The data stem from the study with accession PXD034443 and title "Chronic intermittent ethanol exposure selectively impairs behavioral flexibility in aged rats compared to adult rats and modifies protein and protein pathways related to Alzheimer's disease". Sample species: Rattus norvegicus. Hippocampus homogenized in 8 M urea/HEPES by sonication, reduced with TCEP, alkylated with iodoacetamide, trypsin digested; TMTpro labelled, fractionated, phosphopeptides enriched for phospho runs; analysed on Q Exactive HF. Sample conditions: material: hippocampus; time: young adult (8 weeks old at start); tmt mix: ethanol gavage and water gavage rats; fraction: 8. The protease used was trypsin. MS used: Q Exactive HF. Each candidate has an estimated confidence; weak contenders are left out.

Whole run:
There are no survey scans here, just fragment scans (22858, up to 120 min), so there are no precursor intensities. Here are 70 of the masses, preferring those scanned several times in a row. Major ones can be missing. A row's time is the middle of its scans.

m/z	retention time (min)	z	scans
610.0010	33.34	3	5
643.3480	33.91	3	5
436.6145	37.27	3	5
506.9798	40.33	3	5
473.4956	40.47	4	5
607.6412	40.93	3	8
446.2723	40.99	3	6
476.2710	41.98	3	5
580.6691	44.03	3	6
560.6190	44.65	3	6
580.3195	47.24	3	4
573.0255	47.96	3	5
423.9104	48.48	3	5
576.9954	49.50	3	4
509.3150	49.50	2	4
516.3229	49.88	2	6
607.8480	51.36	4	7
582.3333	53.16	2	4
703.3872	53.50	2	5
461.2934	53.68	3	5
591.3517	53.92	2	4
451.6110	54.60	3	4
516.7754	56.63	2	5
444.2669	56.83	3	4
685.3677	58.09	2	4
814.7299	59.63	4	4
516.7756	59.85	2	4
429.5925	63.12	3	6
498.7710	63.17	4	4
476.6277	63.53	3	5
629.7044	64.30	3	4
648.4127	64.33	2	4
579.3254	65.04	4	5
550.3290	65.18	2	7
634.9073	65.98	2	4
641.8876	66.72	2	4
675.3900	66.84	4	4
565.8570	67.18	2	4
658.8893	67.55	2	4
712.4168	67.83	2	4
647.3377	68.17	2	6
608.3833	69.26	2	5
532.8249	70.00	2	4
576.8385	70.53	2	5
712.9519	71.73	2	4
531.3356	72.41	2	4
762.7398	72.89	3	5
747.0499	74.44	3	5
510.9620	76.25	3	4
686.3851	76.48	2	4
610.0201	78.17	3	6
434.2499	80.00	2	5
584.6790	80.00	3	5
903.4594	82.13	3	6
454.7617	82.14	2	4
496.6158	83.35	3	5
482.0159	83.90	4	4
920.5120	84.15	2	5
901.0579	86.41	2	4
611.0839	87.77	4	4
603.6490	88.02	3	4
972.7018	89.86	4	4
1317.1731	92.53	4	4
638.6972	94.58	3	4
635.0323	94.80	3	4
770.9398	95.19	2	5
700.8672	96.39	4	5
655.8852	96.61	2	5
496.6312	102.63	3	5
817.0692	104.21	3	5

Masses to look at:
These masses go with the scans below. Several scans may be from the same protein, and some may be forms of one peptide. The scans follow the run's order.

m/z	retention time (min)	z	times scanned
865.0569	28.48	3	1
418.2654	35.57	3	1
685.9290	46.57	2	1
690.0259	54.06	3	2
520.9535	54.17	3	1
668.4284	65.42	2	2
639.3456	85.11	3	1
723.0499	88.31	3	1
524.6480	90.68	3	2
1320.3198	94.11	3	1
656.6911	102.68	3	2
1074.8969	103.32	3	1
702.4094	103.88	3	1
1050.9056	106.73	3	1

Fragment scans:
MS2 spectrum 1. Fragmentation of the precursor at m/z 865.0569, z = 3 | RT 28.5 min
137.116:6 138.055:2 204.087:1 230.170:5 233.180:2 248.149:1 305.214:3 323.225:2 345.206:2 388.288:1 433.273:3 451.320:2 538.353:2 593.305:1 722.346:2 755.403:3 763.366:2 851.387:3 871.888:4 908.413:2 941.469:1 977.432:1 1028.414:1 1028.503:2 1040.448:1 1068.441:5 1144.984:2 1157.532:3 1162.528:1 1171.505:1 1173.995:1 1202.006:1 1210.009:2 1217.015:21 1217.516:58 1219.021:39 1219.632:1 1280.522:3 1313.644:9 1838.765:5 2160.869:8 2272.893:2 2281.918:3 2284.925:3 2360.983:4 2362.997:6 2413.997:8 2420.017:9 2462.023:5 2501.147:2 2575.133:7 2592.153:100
Labelled peaks: 451.320 y1 +K(+304.21); 538.353 y2 +S; 755.403 y4 +GC(+57.02); 941.469 y6 +GE; 1028.503 y7 +S; 1157.532 y8 +E; 1313.644 y9 +R; 763.366 y11++ +PD; 871.888 y13++ +GC(+57.02); 433.273 b1 +(+304.21)-Q; 593.305 b2 +C(+57.02); 722.346 b3 +E; 851.387 b4 +E; 908.413 b5 +G; 1068.441 b6 +C(+57.02); 1280.522 b8 +PD; 1838.765 b13; 1028.414 b15++ +GC(+57.02); 1040.448 a6; 305.214 intact tag
Best hit: (+304.21)-QC(+57.02)EEGC(+57.02)PDRESGEGC(+57.02)SK(+304.21) (0.99)

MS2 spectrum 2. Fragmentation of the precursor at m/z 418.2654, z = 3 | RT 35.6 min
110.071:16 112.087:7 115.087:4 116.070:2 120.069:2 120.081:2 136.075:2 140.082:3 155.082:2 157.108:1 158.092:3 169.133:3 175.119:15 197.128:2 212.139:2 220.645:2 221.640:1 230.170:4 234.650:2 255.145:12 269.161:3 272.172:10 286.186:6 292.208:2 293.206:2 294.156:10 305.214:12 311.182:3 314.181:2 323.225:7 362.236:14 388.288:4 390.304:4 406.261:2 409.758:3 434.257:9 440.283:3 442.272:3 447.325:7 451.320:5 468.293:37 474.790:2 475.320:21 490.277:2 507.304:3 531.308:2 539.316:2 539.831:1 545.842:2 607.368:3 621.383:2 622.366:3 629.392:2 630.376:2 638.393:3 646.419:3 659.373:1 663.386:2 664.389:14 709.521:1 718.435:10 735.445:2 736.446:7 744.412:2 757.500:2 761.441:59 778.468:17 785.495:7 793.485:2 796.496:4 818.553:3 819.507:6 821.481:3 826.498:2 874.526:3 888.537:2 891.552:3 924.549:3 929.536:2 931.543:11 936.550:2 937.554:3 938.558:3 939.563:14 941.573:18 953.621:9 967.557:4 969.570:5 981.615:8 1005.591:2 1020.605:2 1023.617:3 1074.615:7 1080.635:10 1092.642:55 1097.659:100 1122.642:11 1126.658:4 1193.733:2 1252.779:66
Labelled peaks: 175.119 y1 +R; 272.172 y2 +P; 468.293 y4 +PV; 234.650 y4++; 778.468 y7 +PGR; 891.552 y8 +L; 362.236 b1 +(+304.21)-G; 475.320 b2 +L; 629.392 b4 +PG; 785.495 b5 +R; 981.615 b7 +PV; 157.108 y1-H2O; 158.092 y1-NH3; 255.145 y2-NH3; 607.368 y5-NH3; 664.389 y6-NH3; 761.441 y7-NH3; 874.526 y8-NH3; 447.325 a2; 757.500 a5; 953.621 a7; 1252.779 prec; 311.182 internal PGR; 507.304 internal PGRPV; 112.087 imm R-NH3; 305.214 intact tag
Best hit: (+304.21)-GLPGRPVPR (0.99)

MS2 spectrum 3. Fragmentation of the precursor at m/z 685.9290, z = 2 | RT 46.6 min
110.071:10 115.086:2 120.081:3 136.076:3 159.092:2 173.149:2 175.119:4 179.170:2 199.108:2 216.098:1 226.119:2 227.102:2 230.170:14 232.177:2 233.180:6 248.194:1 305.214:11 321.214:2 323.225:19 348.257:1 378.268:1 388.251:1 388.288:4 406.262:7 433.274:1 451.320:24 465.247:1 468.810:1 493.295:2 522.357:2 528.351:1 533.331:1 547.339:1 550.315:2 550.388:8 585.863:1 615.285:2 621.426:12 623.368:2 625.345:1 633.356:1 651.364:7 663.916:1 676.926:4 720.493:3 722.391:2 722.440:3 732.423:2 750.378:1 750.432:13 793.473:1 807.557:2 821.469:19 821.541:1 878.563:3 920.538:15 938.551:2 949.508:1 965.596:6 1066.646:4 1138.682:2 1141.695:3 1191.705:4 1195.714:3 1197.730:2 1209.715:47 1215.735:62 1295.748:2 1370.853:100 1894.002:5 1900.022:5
Labelled peaks: 451.320 y1 +K(+304.21); 550.388 y2 +V; 621.426 y3 +A; 720.493 y4 +V; 821.541 y5 +T; 878.563 y6 +G; 965.596 y7 +S; 406.262 b1 +(+304.21)-T; 493.295 b2 +S; 550.315 b3 +G; 651.364 b4 +T; 750.432 b5 +V; 821.469 b6 +A; 920.538 b7 +V; 633.356 b4-H2O; 732.423 b5-H2O; 378.268 a1; 623.368 a4; 722.440 a5; 793.473 a6; 676.926 prec-H2O++; 1370.853 prec; 305.214 intact tag
Best hit: (+304.21)-TSGTVAVK(+304.21) (0.99)

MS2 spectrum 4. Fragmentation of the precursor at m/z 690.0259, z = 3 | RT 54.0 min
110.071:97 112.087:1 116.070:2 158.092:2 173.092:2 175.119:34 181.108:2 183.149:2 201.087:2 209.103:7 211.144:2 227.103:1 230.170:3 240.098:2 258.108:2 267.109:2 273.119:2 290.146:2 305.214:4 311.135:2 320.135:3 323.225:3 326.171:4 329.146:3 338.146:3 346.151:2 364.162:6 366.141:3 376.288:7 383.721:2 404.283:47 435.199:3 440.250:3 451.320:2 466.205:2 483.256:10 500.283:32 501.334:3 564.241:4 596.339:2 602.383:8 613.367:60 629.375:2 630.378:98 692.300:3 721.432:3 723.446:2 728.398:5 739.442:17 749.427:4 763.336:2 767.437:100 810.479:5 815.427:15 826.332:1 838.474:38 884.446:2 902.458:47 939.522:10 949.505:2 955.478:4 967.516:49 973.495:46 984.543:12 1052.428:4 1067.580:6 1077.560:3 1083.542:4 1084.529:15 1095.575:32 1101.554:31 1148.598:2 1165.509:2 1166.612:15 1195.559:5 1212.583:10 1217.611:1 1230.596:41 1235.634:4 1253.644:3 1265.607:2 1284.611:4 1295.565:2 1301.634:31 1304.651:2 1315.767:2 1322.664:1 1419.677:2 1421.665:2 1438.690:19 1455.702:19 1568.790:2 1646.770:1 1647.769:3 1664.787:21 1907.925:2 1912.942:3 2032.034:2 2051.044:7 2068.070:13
Labelled peaks: 175.119 y1 +R; 290.146 y2 +D; 500.283 y4 +PL; 613.367 y5 +I; 728.398 y6 +D; 815.427 y7 +S; 902.458 y8 +S; 973.495 y9 +A; 1101.554 y10 +Q; 1230.596 y11 +E; 1301.634 y12 +A; 1438.690 y13 +H; 1664.787 y15 +PE; 404.283 b1 +(+304.21)-V; 501.334 b2 +P; 630.378 b3 +E; 767.437 b4 +H; 838.474 b5 +A; 967.516 b6 +E; 1095.575 b7 +Q; 1166.612 b8 +A; 1253.644 b9 +S; 1455.702 b11 +SD; 1568.790 b12 +I; 158.092 y1-NH3; 273.119 y2-NH3; 483.256 y4-NH3; 596.339 y5-NH3; 884.446 y8-H2O; 955.478 y9-H2O; 1083.542 y10-H2O; 1084.529 y10-NH3; 1212.583 y11-H2O; 1284.611 y12-NH3; 1421.665 y13-NH3; 1646.770 y15-H2O; 1647.769 y15-NH3; 749.427 b4-H2O; 949.505 b6-H2O; 1077.560 b7-H2O; 1148.598 b8-H2O; 1235.634 b9-H2O; 1322.664 b10-H2O; 376.288 a1; 602.383 a3; 739.442 a4; 810.479 a5; 939.522 a6; 1067.580 a7; 2068.070 prec; 173.092 internal AE-CO; 181.108 internal HA-CO; 183.149 internal IP-CO; 201.087 internal AE; 209.103 internal HA; 211.144 internal IP; 227.103 internal PE; 240.098 internal EQ-H2O; 258.108 internal EQ; 267.109 internal EH; 311.135 internal AEQ-H2O; 320.135 internal EHA-H2O; 326.171 internal DIP; 329.146 internal AEQ; 338.146 internal EHA; 346.151 internal PEH-H2O; 364.162 internal PEH; 435.199 internal PEHA; 466.205 internal HAEQ; 564.241 internal PEHAE; 692.300 internal PEHAEQ; 110.071 imm H; 112.087 imm R-NH3; 305.214 intact tag
Best hit: (+304.21)-VPEHAEQASSDIPLDR (0.99)

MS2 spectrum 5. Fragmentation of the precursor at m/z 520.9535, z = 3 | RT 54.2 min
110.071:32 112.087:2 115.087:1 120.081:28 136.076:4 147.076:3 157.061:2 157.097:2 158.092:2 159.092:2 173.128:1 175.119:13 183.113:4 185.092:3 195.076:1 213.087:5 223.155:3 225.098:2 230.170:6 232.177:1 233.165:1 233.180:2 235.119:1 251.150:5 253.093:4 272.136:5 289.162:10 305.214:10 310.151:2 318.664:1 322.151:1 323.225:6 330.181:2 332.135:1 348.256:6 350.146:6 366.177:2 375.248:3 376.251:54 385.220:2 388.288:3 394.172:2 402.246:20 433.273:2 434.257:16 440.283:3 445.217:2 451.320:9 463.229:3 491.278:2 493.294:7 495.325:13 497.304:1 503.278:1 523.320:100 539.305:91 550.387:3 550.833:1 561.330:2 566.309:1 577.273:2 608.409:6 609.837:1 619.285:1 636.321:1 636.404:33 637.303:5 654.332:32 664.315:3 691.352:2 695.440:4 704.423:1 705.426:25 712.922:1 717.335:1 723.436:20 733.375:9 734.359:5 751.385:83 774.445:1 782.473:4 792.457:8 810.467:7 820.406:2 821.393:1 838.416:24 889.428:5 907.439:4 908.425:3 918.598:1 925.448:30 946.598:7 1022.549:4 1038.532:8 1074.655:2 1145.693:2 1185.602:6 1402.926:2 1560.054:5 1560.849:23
Labelled peaks: 175.119 y1 +R; 289.162 y2 +N; 402.246 y3 +L; 539.305 y4 +H; 654.332 y5 +D; 751.385 y6 +P; 838.416 y7 +S; 925.448 y8 +S; 463.229 y8++; 1038.532 y9 +L; 1185.602 y10 +F; 376.251 b1 +(+304.21)-A; 523.320 b2 +F; 636.404 b3 +L; 723.436 b4 +S; 810.467 b5 +S; 1022.549 b7 +PD; 158.092 y1-NH3; 272.136 y2-NH3; 385.220 y3-NH3; 636.321 y5-H2O; 637.303 y5-NH3; 318.664 y5-H2O++; 733.375 y6-H2O; 734.359 y6-NH3; 820.406 y7-H2O; 821.393 y7-NH3; 907.439 y8-H2O; 908.425 y8-NH3; 705.426 b4-H2O; 792.457 b5-H2O; 348.256 a1; 495.325 a2; 608.409 a3; 695.440 a4; 782.473 a5; 1560.849 prec; 157.097 internal SP-CO; 185.092 internal SP; 213.087 internal PD; 223.155 internal HL-CO; 225.098 internal DH-CO; 251.150 internal HL; 253.093 internal DH; 350.146 internal PDH; 366.177 internal DHL; 577.273 internal PDHLN; 110.071 imm H; 112.087 imm R-NH3; 120.081 imm F; 305.214 intact tag
Best hit: (+304.21)-AFLSSPDHLNR (0.99)

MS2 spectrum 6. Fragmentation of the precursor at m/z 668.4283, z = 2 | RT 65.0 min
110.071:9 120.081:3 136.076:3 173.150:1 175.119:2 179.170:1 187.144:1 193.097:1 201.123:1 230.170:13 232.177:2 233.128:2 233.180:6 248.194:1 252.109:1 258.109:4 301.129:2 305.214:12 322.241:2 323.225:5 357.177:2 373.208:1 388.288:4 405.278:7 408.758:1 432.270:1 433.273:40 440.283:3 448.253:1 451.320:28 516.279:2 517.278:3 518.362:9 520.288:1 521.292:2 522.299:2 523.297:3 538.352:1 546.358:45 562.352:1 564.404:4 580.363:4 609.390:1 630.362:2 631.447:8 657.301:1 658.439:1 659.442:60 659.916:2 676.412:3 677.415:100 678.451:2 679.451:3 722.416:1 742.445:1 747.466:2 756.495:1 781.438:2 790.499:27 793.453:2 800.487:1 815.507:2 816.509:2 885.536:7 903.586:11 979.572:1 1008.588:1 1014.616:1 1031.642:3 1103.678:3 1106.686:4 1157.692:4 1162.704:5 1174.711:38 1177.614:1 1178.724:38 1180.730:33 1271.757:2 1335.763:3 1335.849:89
Labelled peaks: none
Best hit: unassigned

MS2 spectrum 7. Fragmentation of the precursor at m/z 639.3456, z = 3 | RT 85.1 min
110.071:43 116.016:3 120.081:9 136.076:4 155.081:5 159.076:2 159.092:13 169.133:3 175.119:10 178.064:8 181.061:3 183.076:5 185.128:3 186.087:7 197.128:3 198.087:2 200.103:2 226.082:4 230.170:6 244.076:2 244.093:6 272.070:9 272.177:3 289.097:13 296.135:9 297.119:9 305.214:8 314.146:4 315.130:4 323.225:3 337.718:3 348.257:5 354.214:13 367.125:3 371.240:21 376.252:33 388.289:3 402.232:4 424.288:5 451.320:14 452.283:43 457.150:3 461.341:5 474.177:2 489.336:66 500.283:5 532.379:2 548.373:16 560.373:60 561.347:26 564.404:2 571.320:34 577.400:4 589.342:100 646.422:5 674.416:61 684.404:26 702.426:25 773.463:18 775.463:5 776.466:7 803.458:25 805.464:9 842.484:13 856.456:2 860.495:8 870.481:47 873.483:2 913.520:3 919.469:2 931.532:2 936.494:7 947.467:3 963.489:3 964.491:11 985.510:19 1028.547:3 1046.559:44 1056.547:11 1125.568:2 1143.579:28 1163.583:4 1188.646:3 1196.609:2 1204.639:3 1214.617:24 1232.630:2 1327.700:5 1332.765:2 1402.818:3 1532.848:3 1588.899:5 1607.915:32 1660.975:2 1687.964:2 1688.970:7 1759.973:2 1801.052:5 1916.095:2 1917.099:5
Labelled peaks: 175.119 y1 +R; 371.240 y3 +PV; 500.283 y4 +E; 571.320 y5 +A; 684.404 y6 +I; 870.481 y7 +W; 985.510 y8 +D; 1056.547 y9 +A; 1143.579 y10 +S; 1214.617 y11 +A; 1327.700 y12 +L; 452.283 b1 +(+304.21)-F; 589.342 b2 +H; 702.426 b3 +L; 773.463 b4 +A; 860.495 b5 +S; 931.532 b6 +A; 1046.559 b7 +D; 1232.630 b8 +W; 354.214 y3-NH3; 1125.568 y10-H2O; 1196.609 y11-H2O; 842.484 b5-H2O; 913.520 b6-H2O; 1028.547 b7-H2O; 424.288 a1; 561.347 a2; 1204.639 a8; 159.076 internal AS; 169.133 internal PV-CO; 185.128 internal LA; 197.128 internal PV; 110.071 imm H; 120.081 imm F; 159.092 imm W; 305.214 intact tag
Best hit: (+304.21)-FHLASADWIAEPVR (0.90)

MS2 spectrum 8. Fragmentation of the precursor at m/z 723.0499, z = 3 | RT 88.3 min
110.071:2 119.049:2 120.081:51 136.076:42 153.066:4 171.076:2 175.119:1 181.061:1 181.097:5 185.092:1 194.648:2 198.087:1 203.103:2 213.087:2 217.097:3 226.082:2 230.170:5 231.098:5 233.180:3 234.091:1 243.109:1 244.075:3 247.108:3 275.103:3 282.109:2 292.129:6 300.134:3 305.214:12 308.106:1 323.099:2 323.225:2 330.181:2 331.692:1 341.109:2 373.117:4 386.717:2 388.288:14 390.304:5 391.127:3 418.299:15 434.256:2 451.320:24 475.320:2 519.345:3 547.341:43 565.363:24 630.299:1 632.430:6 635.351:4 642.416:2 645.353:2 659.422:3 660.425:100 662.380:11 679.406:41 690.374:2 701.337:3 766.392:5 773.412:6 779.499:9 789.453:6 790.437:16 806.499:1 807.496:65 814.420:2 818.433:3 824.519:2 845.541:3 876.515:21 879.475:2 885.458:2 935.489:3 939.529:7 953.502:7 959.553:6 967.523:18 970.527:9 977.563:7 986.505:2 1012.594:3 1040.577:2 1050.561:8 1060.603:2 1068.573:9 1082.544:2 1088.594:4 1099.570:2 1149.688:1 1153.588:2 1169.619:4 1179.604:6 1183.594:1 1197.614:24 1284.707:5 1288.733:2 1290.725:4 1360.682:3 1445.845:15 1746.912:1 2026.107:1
Labelled peaks: 451.320 y1 +K(+304.21); 565.363 y2 +N; 679.406 y3 +N; 970.527 y5 +YQ; 1099.570 y6 +E; 418.299 b1 +(+304.21)-I; 547.341 b2 +E; 660.425 b3 +L; 807.496 b4 +F; 967.523 b5 +C(+57.02); 1068.573 b6 +T; 1197.614 b7 +E; 1360.682 b8 +Y; 662.380 y3-NH3; 331.692 y3-NH3++; 789.453 y4-H2O; 790.437 y4-NH3; 953.502 y5-NH3; 1082.544 y6-NH3; 1183.594 y7-NH3; 642.416 b3-H2O; 1050.561 b6-H2O; 1179.604 b7-H2O; 390.304 a1; 519.345 a2; 632.430 a3; 779.499 a4; 939.529 a5; 1040.577 a6; 1169.619 a7; 203.103 internal TE-CO; 213.087 internal TE-H2O; 231.098 internal TE; 243.109 internal QN; 292.129 internal YQ; 308.106 internal FC(+57.02); 373.117 internal C(+57.02)TE-H2O; 391.127 internal C(+57.02)TE; 120.081 imm F; 136.076 imm Y; 305.214 intact tag
Best hit: (+304.21)-IELFC(+57.02)TEYQNNK(+304.21) (0.99)

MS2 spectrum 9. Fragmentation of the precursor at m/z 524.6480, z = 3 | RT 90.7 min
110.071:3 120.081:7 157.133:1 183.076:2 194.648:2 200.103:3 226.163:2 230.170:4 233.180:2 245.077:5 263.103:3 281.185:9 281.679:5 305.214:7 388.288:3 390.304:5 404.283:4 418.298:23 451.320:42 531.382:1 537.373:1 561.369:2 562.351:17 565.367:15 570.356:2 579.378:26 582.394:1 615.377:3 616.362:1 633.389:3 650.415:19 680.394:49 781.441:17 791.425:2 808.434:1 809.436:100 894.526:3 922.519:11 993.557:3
Labelled peaks: 451.320 y1 +K(+304.21); 226.163 y1++; 579.378 y2 +Q; 650.415 y3 +A; 418.298 b1 +(+304.21)-L; 565.367 b2 +F; 680.394 b3 +D; 809.436 b4 +E; 922.519 b5 +L; 993.557 b6 +A; 561.369 y2-H2O; 562.351 y2-NH3; 281.679 y2-NH3++; 633.389 y3-NH3; 791.425 b4-H2O; 390.304 a1; 537.373 a2; 781.441 a4; 894.526 a5; 200.103 internal AQ; 245.077 internal DE; 263.103 internal FD; 120.081 imm F; 305.214 intact tag
Best hit: (+304.21)-LFDELAQK(+304.21) (0.99)

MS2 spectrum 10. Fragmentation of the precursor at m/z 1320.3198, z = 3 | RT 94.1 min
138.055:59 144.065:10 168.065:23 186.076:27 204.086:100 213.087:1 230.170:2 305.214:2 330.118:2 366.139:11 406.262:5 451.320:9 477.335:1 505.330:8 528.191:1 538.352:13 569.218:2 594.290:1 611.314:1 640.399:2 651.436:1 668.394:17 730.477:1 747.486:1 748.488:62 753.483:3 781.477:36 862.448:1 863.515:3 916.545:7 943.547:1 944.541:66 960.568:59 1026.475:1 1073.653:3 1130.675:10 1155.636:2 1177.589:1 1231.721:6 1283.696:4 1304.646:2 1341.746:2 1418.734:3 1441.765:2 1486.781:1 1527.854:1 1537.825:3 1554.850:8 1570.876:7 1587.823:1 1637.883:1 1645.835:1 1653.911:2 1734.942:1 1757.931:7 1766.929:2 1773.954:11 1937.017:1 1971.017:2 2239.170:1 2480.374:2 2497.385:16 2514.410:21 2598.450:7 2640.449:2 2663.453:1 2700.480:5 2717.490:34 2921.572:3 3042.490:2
Labelled peaks: 451.320 y1 +K(+304.21); 538.352 y2 +S; 651.436 y3 +L; 748.488 y4 +P; 863.515 y5 +D; 960.568 y6 +P; 1073.653 y7 +L; 1130.675 y8 +G; 1231.721 y9 +T; 1570.876 y12 +PNQ; 406.262 b1 +(+304.21)-T; 505.330 b2 +V; 668.394 b3 +Y; 781.477 b4 +L; 944.541 b5 +Y; 1155.636 b7 +PN; 1283.696 b8 +Q; 1441.765 b10 +TG; 1554.850 b11 +L; 1766.929 b13 +PD; 730.477 y4-H2O; 943.547 y6-NH3; 1537.825 b11-NH3; 477.335 a2; 640.399 a3; 753.483 a4; 916.545 a5; 138.055 HexNAc fragment; 144.065 HexNAc fragment; 168.065 HexNAc-2H2O; 186.076 HexNAc-H2O; 204.086 HexNAc; 366.139 HexHexNAc; 528.191 Hex2HexNAc; 2514.410 Y0; 2717.490 Y1; 213.087 internal PD; 611.314 internal PNQTGL; 305.214 intact tag
Best hit: (+304.21)-TVYLYPNQTGLPDPLSK(+304.21) carrying about 1445 Da of N-glycan of unsettled composition (0.90)

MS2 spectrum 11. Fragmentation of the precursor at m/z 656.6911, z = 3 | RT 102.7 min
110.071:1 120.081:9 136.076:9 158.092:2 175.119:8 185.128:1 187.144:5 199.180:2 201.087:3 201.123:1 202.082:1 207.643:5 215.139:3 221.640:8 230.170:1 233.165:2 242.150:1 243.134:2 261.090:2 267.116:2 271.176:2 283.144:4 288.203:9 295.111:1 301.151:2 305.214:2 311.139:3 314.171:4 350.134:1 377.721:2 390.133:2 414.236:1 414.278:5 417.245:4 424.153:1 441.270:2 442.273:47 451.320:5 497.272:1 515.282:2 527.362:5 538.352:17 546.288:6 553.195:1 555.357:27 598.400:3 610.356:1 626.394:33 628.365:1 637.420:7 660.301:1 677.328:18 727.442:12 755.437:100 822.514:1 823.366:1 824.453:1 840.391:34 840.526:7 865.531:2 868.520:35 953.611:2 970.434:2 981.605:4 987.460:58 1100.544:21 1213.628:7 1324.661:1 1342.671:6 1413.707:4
Labelled peaks: 175.119 y1 +R; 288.203 y2 +L; 417.245 y3 +E; 546.288 y4 +E; 677.328 y5 +M; 840.391 y6 +Y; 987.460 y7 +F; 1100.544 y8 +I; 1213.628 y9 +L; 1342.671 y10 +E; 1413.707 y11 +A; 442.273 b1 +(+304.21)-H; 221.640 b1++; 555.357 b2 +I; 626.394 b3 +A; 755.437 b4 +E; 868.520 b5 +L; 981.605 b6 +I; 158.092 y1-NH3; 271.176 y2-NH3; 660.301 y5-NH3; 823.366 y6-NH3; 970.434 y7-NH3; 1324.661 y10-H2O; 414.278 a1; 527.362 a2; 598.400 a3; 727.442 a4; 840.526 a5; 953.611 a6; 185.128 internal IA; 201.087 internal AE; 215.139 internal EL-CO; 243.134 internal EL; 261.090 internal ME; 267.116 internal YM-CO; 283.144 internal FY-CO; 295.111 internal YM; 311.139 internal FY; 314.171 internal IAE; 390.133 internal MEE; 424.153 internal YME; 553.195 internal YMEE; 110.071 imm H; 120.081 imm F; 136.076 imm Y; 305.214 intact tag
Best hit: (+304.21)-HIAELIFYMEELR (0.99)

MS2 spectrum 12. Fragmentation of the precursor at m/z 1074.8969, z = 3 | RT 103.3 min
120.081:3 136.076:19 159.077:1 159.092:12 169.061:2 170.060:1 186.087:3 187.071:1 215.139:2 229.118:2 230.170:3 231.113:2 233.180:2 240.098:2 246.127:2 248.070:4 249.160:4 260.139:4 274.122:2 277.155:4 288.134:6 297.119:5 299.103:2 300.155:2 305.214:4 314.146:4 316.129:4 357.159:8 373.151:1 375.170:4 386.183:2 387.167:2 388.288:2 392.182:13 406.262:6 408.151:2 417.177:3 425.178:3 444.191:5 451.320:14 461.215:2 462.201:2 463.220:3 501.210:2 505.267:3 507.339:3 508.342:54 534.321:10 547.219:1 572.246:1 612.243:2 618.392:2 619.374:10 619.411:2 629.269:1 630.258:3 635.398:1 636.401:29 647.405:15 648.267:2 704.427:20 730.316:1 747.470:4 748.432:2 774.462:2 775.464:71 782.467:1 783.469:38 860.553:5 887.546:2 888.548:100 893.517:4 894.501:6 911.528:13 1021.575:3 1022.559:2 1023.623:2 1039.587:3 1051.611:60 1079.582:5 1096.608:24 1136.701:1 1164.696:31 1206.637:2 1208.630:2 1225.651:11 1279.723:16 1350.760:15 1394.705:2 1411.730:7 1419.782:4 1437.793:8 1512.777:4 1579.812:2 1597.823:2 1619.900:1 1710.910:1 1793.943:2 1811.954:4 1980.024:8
Labelled peaks: 451.320 y1 +K(+304.21); 508.342 y2 +G; 636.401 y3 +Q; 783.469 y4 +F; 911.528 y5 +Q; 1039.587 y6 +Q; 1096.608 y7 +G; 1225.651 y8 +E; 1411.730 y9 +W; 1512.777 y10 +T; 406.262 b1 +(+304.21)-T; 534.321 b2 +Q; 647.405 b3 +L; 704.427 b4 +G; 775.464 b5 +A; 888.548 b6 +I; 1051.611 b7 +Y; 1164.696 b8 +I; 1279.723 b9 +D; 1350.760 b10 +A; 1437.793 b11 +S; 1597.823 b12 +C(+57.02); 1710.910 b13 +L; 1811.954 b14 +T; 618.392 y3-H2O; 619.374 y3-NH3; 894.501 y5-NH3; 1022.559 y6-NH3; 1079.582 y7-NH3; 1208.630 y8-NH3; 1394.705 y9-NH3; 1419.782 b11-H2O; 1579.812 b12-H2O; 1793.943 b14-H2O; 1980.024 b15-H2O; 619.411 a3; 747.470 a5; 860.553 a6; 1023.623 a7; 1136.701 a8; 159.077 internal AS; 186.087 internal GQ; 187.071 internal DA; 215.139 internal LT; 229.118 internal ID; 246.127 internal C(+57.02)L-CO; 248.070 internal SC(+57.02); 249.160 internal IY-CO; 260.139 internal TW-CO; 274.122 internal C(+57.02)L; 277.155 internal IY; 288.134 internal TW; 300.155 internal IDA; 314.146 internal GQQ; 316.129 internal WE; 357.159 internal C(+57.02)LT-H2O; 373.151 internal WEG; 375.170 internal C(+57.02)LT; 392.182 internal YID; 417.177 internal TWE; 461.215 internal GQQF; 462.201 internal SC(+57.02)LT; 463.220 internal YIDA; 501.210 internal WEGQ; 505.267 internal IYID; 120.081 imm F; 136.076 imm Y; 159.092 imm W; 305.214 intact tag
Best hit: (+304.21)-TQLGAIYIDASC(+57.02)LTWEGQQFQGK(+304.21) (0.99)

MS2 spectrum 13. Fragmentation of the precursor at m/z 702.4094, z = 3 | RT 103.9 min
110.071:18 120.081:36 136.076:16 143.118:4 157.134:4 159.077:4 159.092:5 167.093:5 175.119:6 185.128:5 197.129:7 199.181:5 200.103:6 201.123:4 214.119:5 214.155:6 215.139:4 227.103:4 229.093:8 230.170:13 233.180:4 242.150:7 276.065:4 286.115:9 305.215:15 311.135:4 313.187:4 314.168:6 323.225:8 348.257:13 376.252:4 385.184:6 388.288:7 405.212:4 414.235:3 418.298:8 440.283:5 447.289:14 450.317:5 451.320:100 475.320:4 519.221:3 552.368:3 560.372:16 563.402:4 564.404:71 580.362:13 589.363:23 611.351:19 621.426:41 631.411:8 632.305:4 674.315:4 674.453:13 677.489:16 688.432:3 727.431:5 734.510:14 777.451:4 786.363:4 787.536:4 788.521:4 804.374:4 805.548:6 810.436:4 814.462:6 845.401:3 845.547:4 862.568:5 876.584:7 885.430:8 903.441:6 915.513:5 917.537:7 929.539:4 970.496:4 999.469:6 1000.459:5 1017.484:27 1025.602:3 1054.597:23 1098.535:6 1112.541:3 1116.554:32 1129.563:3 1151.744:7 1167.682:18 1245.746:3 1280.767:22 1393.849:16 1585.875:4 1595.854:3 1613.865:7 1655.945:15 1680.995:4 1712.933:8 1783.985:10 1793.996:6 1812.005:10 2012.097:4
Labelled peaks: 451.320 y1 +K(+304.21); 564.404 y2 +L; 677.489 y3 +I; 805.548 y4 +Q; 876.584 y5 +A; 917.537 y14++; 159.077 b2 +TG; 804.374 b8; 903.441 b9 +V; 1017.484 b10 +N; 1116.554 b11 +V; 787.536 y4-H2O; 788.521 y4-NH3; 786.363 b8-H2O; 885.430 b9-H2O; 999.469 b10-H2O; 1000.459 b10-NH3; 1098.535 b11-H2O; 313.187 internal VNV; 414.235 internal TVNV; 305.215 intact tag
Best hit: TGLSSEQTVNVLAQILK(+304.21) (0.99)

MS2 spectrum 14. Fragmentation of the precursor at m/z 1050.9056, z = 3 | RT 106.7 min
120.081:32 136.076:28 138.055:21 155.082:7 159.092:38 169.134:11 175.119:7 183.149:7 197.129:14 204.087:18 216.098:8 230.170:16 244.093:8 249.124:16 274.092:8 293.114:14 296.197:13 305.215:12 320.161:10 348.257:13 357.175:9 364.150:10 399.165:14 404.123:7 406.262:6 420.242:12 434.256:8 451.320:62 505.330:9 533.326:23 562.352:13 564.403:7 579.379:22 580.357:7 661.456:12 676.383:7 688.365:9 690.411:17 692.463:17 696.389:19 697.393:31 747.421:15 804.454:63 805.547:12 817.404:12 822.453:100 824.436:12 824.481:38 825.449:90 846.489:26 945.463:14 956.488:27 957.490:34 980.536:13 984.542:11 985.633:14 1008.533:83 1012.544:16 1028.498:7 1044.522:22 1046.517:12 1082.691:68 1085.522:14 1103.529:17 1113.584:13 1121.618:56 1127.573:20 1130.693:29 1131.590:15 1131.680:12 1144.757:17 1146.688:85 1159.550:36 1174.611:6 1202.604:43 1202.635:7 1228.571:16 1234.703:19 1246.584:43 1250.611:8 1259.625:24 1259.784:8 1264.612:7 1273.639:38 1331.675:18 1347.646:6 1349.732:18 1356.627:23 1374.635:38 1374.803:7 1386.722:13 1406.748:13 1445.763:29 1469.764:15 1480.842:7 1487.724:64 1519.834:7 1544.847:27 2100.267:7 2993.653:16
Labelled peaks: 451.320 y1 +K(+304.21); 579.379 y2 +Q; 692.463 y3 +I; 805.547 y4 +L; 1146.688 y7 +PPM(+15.99); 1544.847 y10 +PWD; 406.262 b1 +(+304.21)-T; 822.453 b5; 1008.533 b6 +W; 1121.618 b7 +L; 1234.703 b8 +I; 1349.732 b9 +D; 1406.748 b10 +G; 1519.834 b11 +L; 562.352 y2-NH3; 985.633 y6-CH4SO; 1082.691 y7-CH4SO; 1480.842 y10-CH4SO; 980.536 a6; 399.165 internal PWD; 159.092 imm W; 305.215 intact tag
Best hit: (+304.21)-TTSEVWLIDGLSPWDPPM(+15.99)LIQK(+304.21) (0.60); else (+304.21)-TTSEVWLIDGLSPW(+15.99)DPPMLIQK(+304.21) (0.05); else none of these (0.35)

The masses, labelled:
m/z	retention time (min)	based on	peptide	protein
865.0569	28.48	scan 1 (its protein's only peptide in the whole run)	(+304.21)-QC(+57.02)EEGC(+57.02)PDRESGEGC(+57.02)SK(+304.21)	Htatsf1 (rests on one peptide)
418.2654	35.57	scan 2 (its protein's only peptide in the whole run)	(+304.21)-GLPGRPVPR	Ankrd27 (rests on one peptide)
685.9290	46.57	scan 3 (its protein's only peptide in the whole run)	(+304.21)-TSGTVAVK(+304.21)	Sh3pxd2a (rests on one peptide)
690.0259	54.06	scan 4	(+304.21)-VPEHAEQASSDIPLDR	Mrpl58
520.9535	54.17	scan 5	(+304.21)-AFLSSPDHLNR	Gstp1
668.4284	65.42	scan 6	unassigned	-
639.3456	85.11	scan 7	(+304.21)-FHLASADWIAEPVR	Mrpl58
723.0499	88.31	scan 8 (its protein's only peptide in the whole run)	(+304.21)-IELFC(+57.02)TEYQNNK(+304.21)	Commd3 (rests on one peptide)
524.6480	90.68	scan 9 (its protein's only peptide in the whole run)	(+304.21)-LFDELAQK(+304.21)	Afg1l (rests on one peptide)
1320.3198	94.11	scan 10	(+304.21)-TVYLYPNQTGLPDPLSK(+304.21) plus an N-glycan near 1445 Da; its composition is open	Acan
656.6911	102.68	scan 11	(+304.21)-HIAELIFYMEELR	Nckap1
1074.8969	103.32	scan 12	(+304.21)-TQLGAIYIDASC(+57.02)LTWEGQQFQGK(+304.21)	Nutf2
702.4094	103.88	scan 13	TGLSSEQTVNVLAQILK(+304.21)	Gtf2f1
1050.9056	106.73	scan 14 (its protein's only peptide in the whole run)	(+304.21)-TTSEVWLIDGLSPWDPPM(+15.99)LIQK(+304.21) (uncertain)	Prepl, if the peptide is right (rests on one peptide)

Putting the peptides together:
- Scans 4 and 7: 2 peptides of Large ribosomal subunit protein mL62 (Mrpl58, A0A8I6GEF9). These scans cover residues 112-127 and 154-167 of its 257 residues.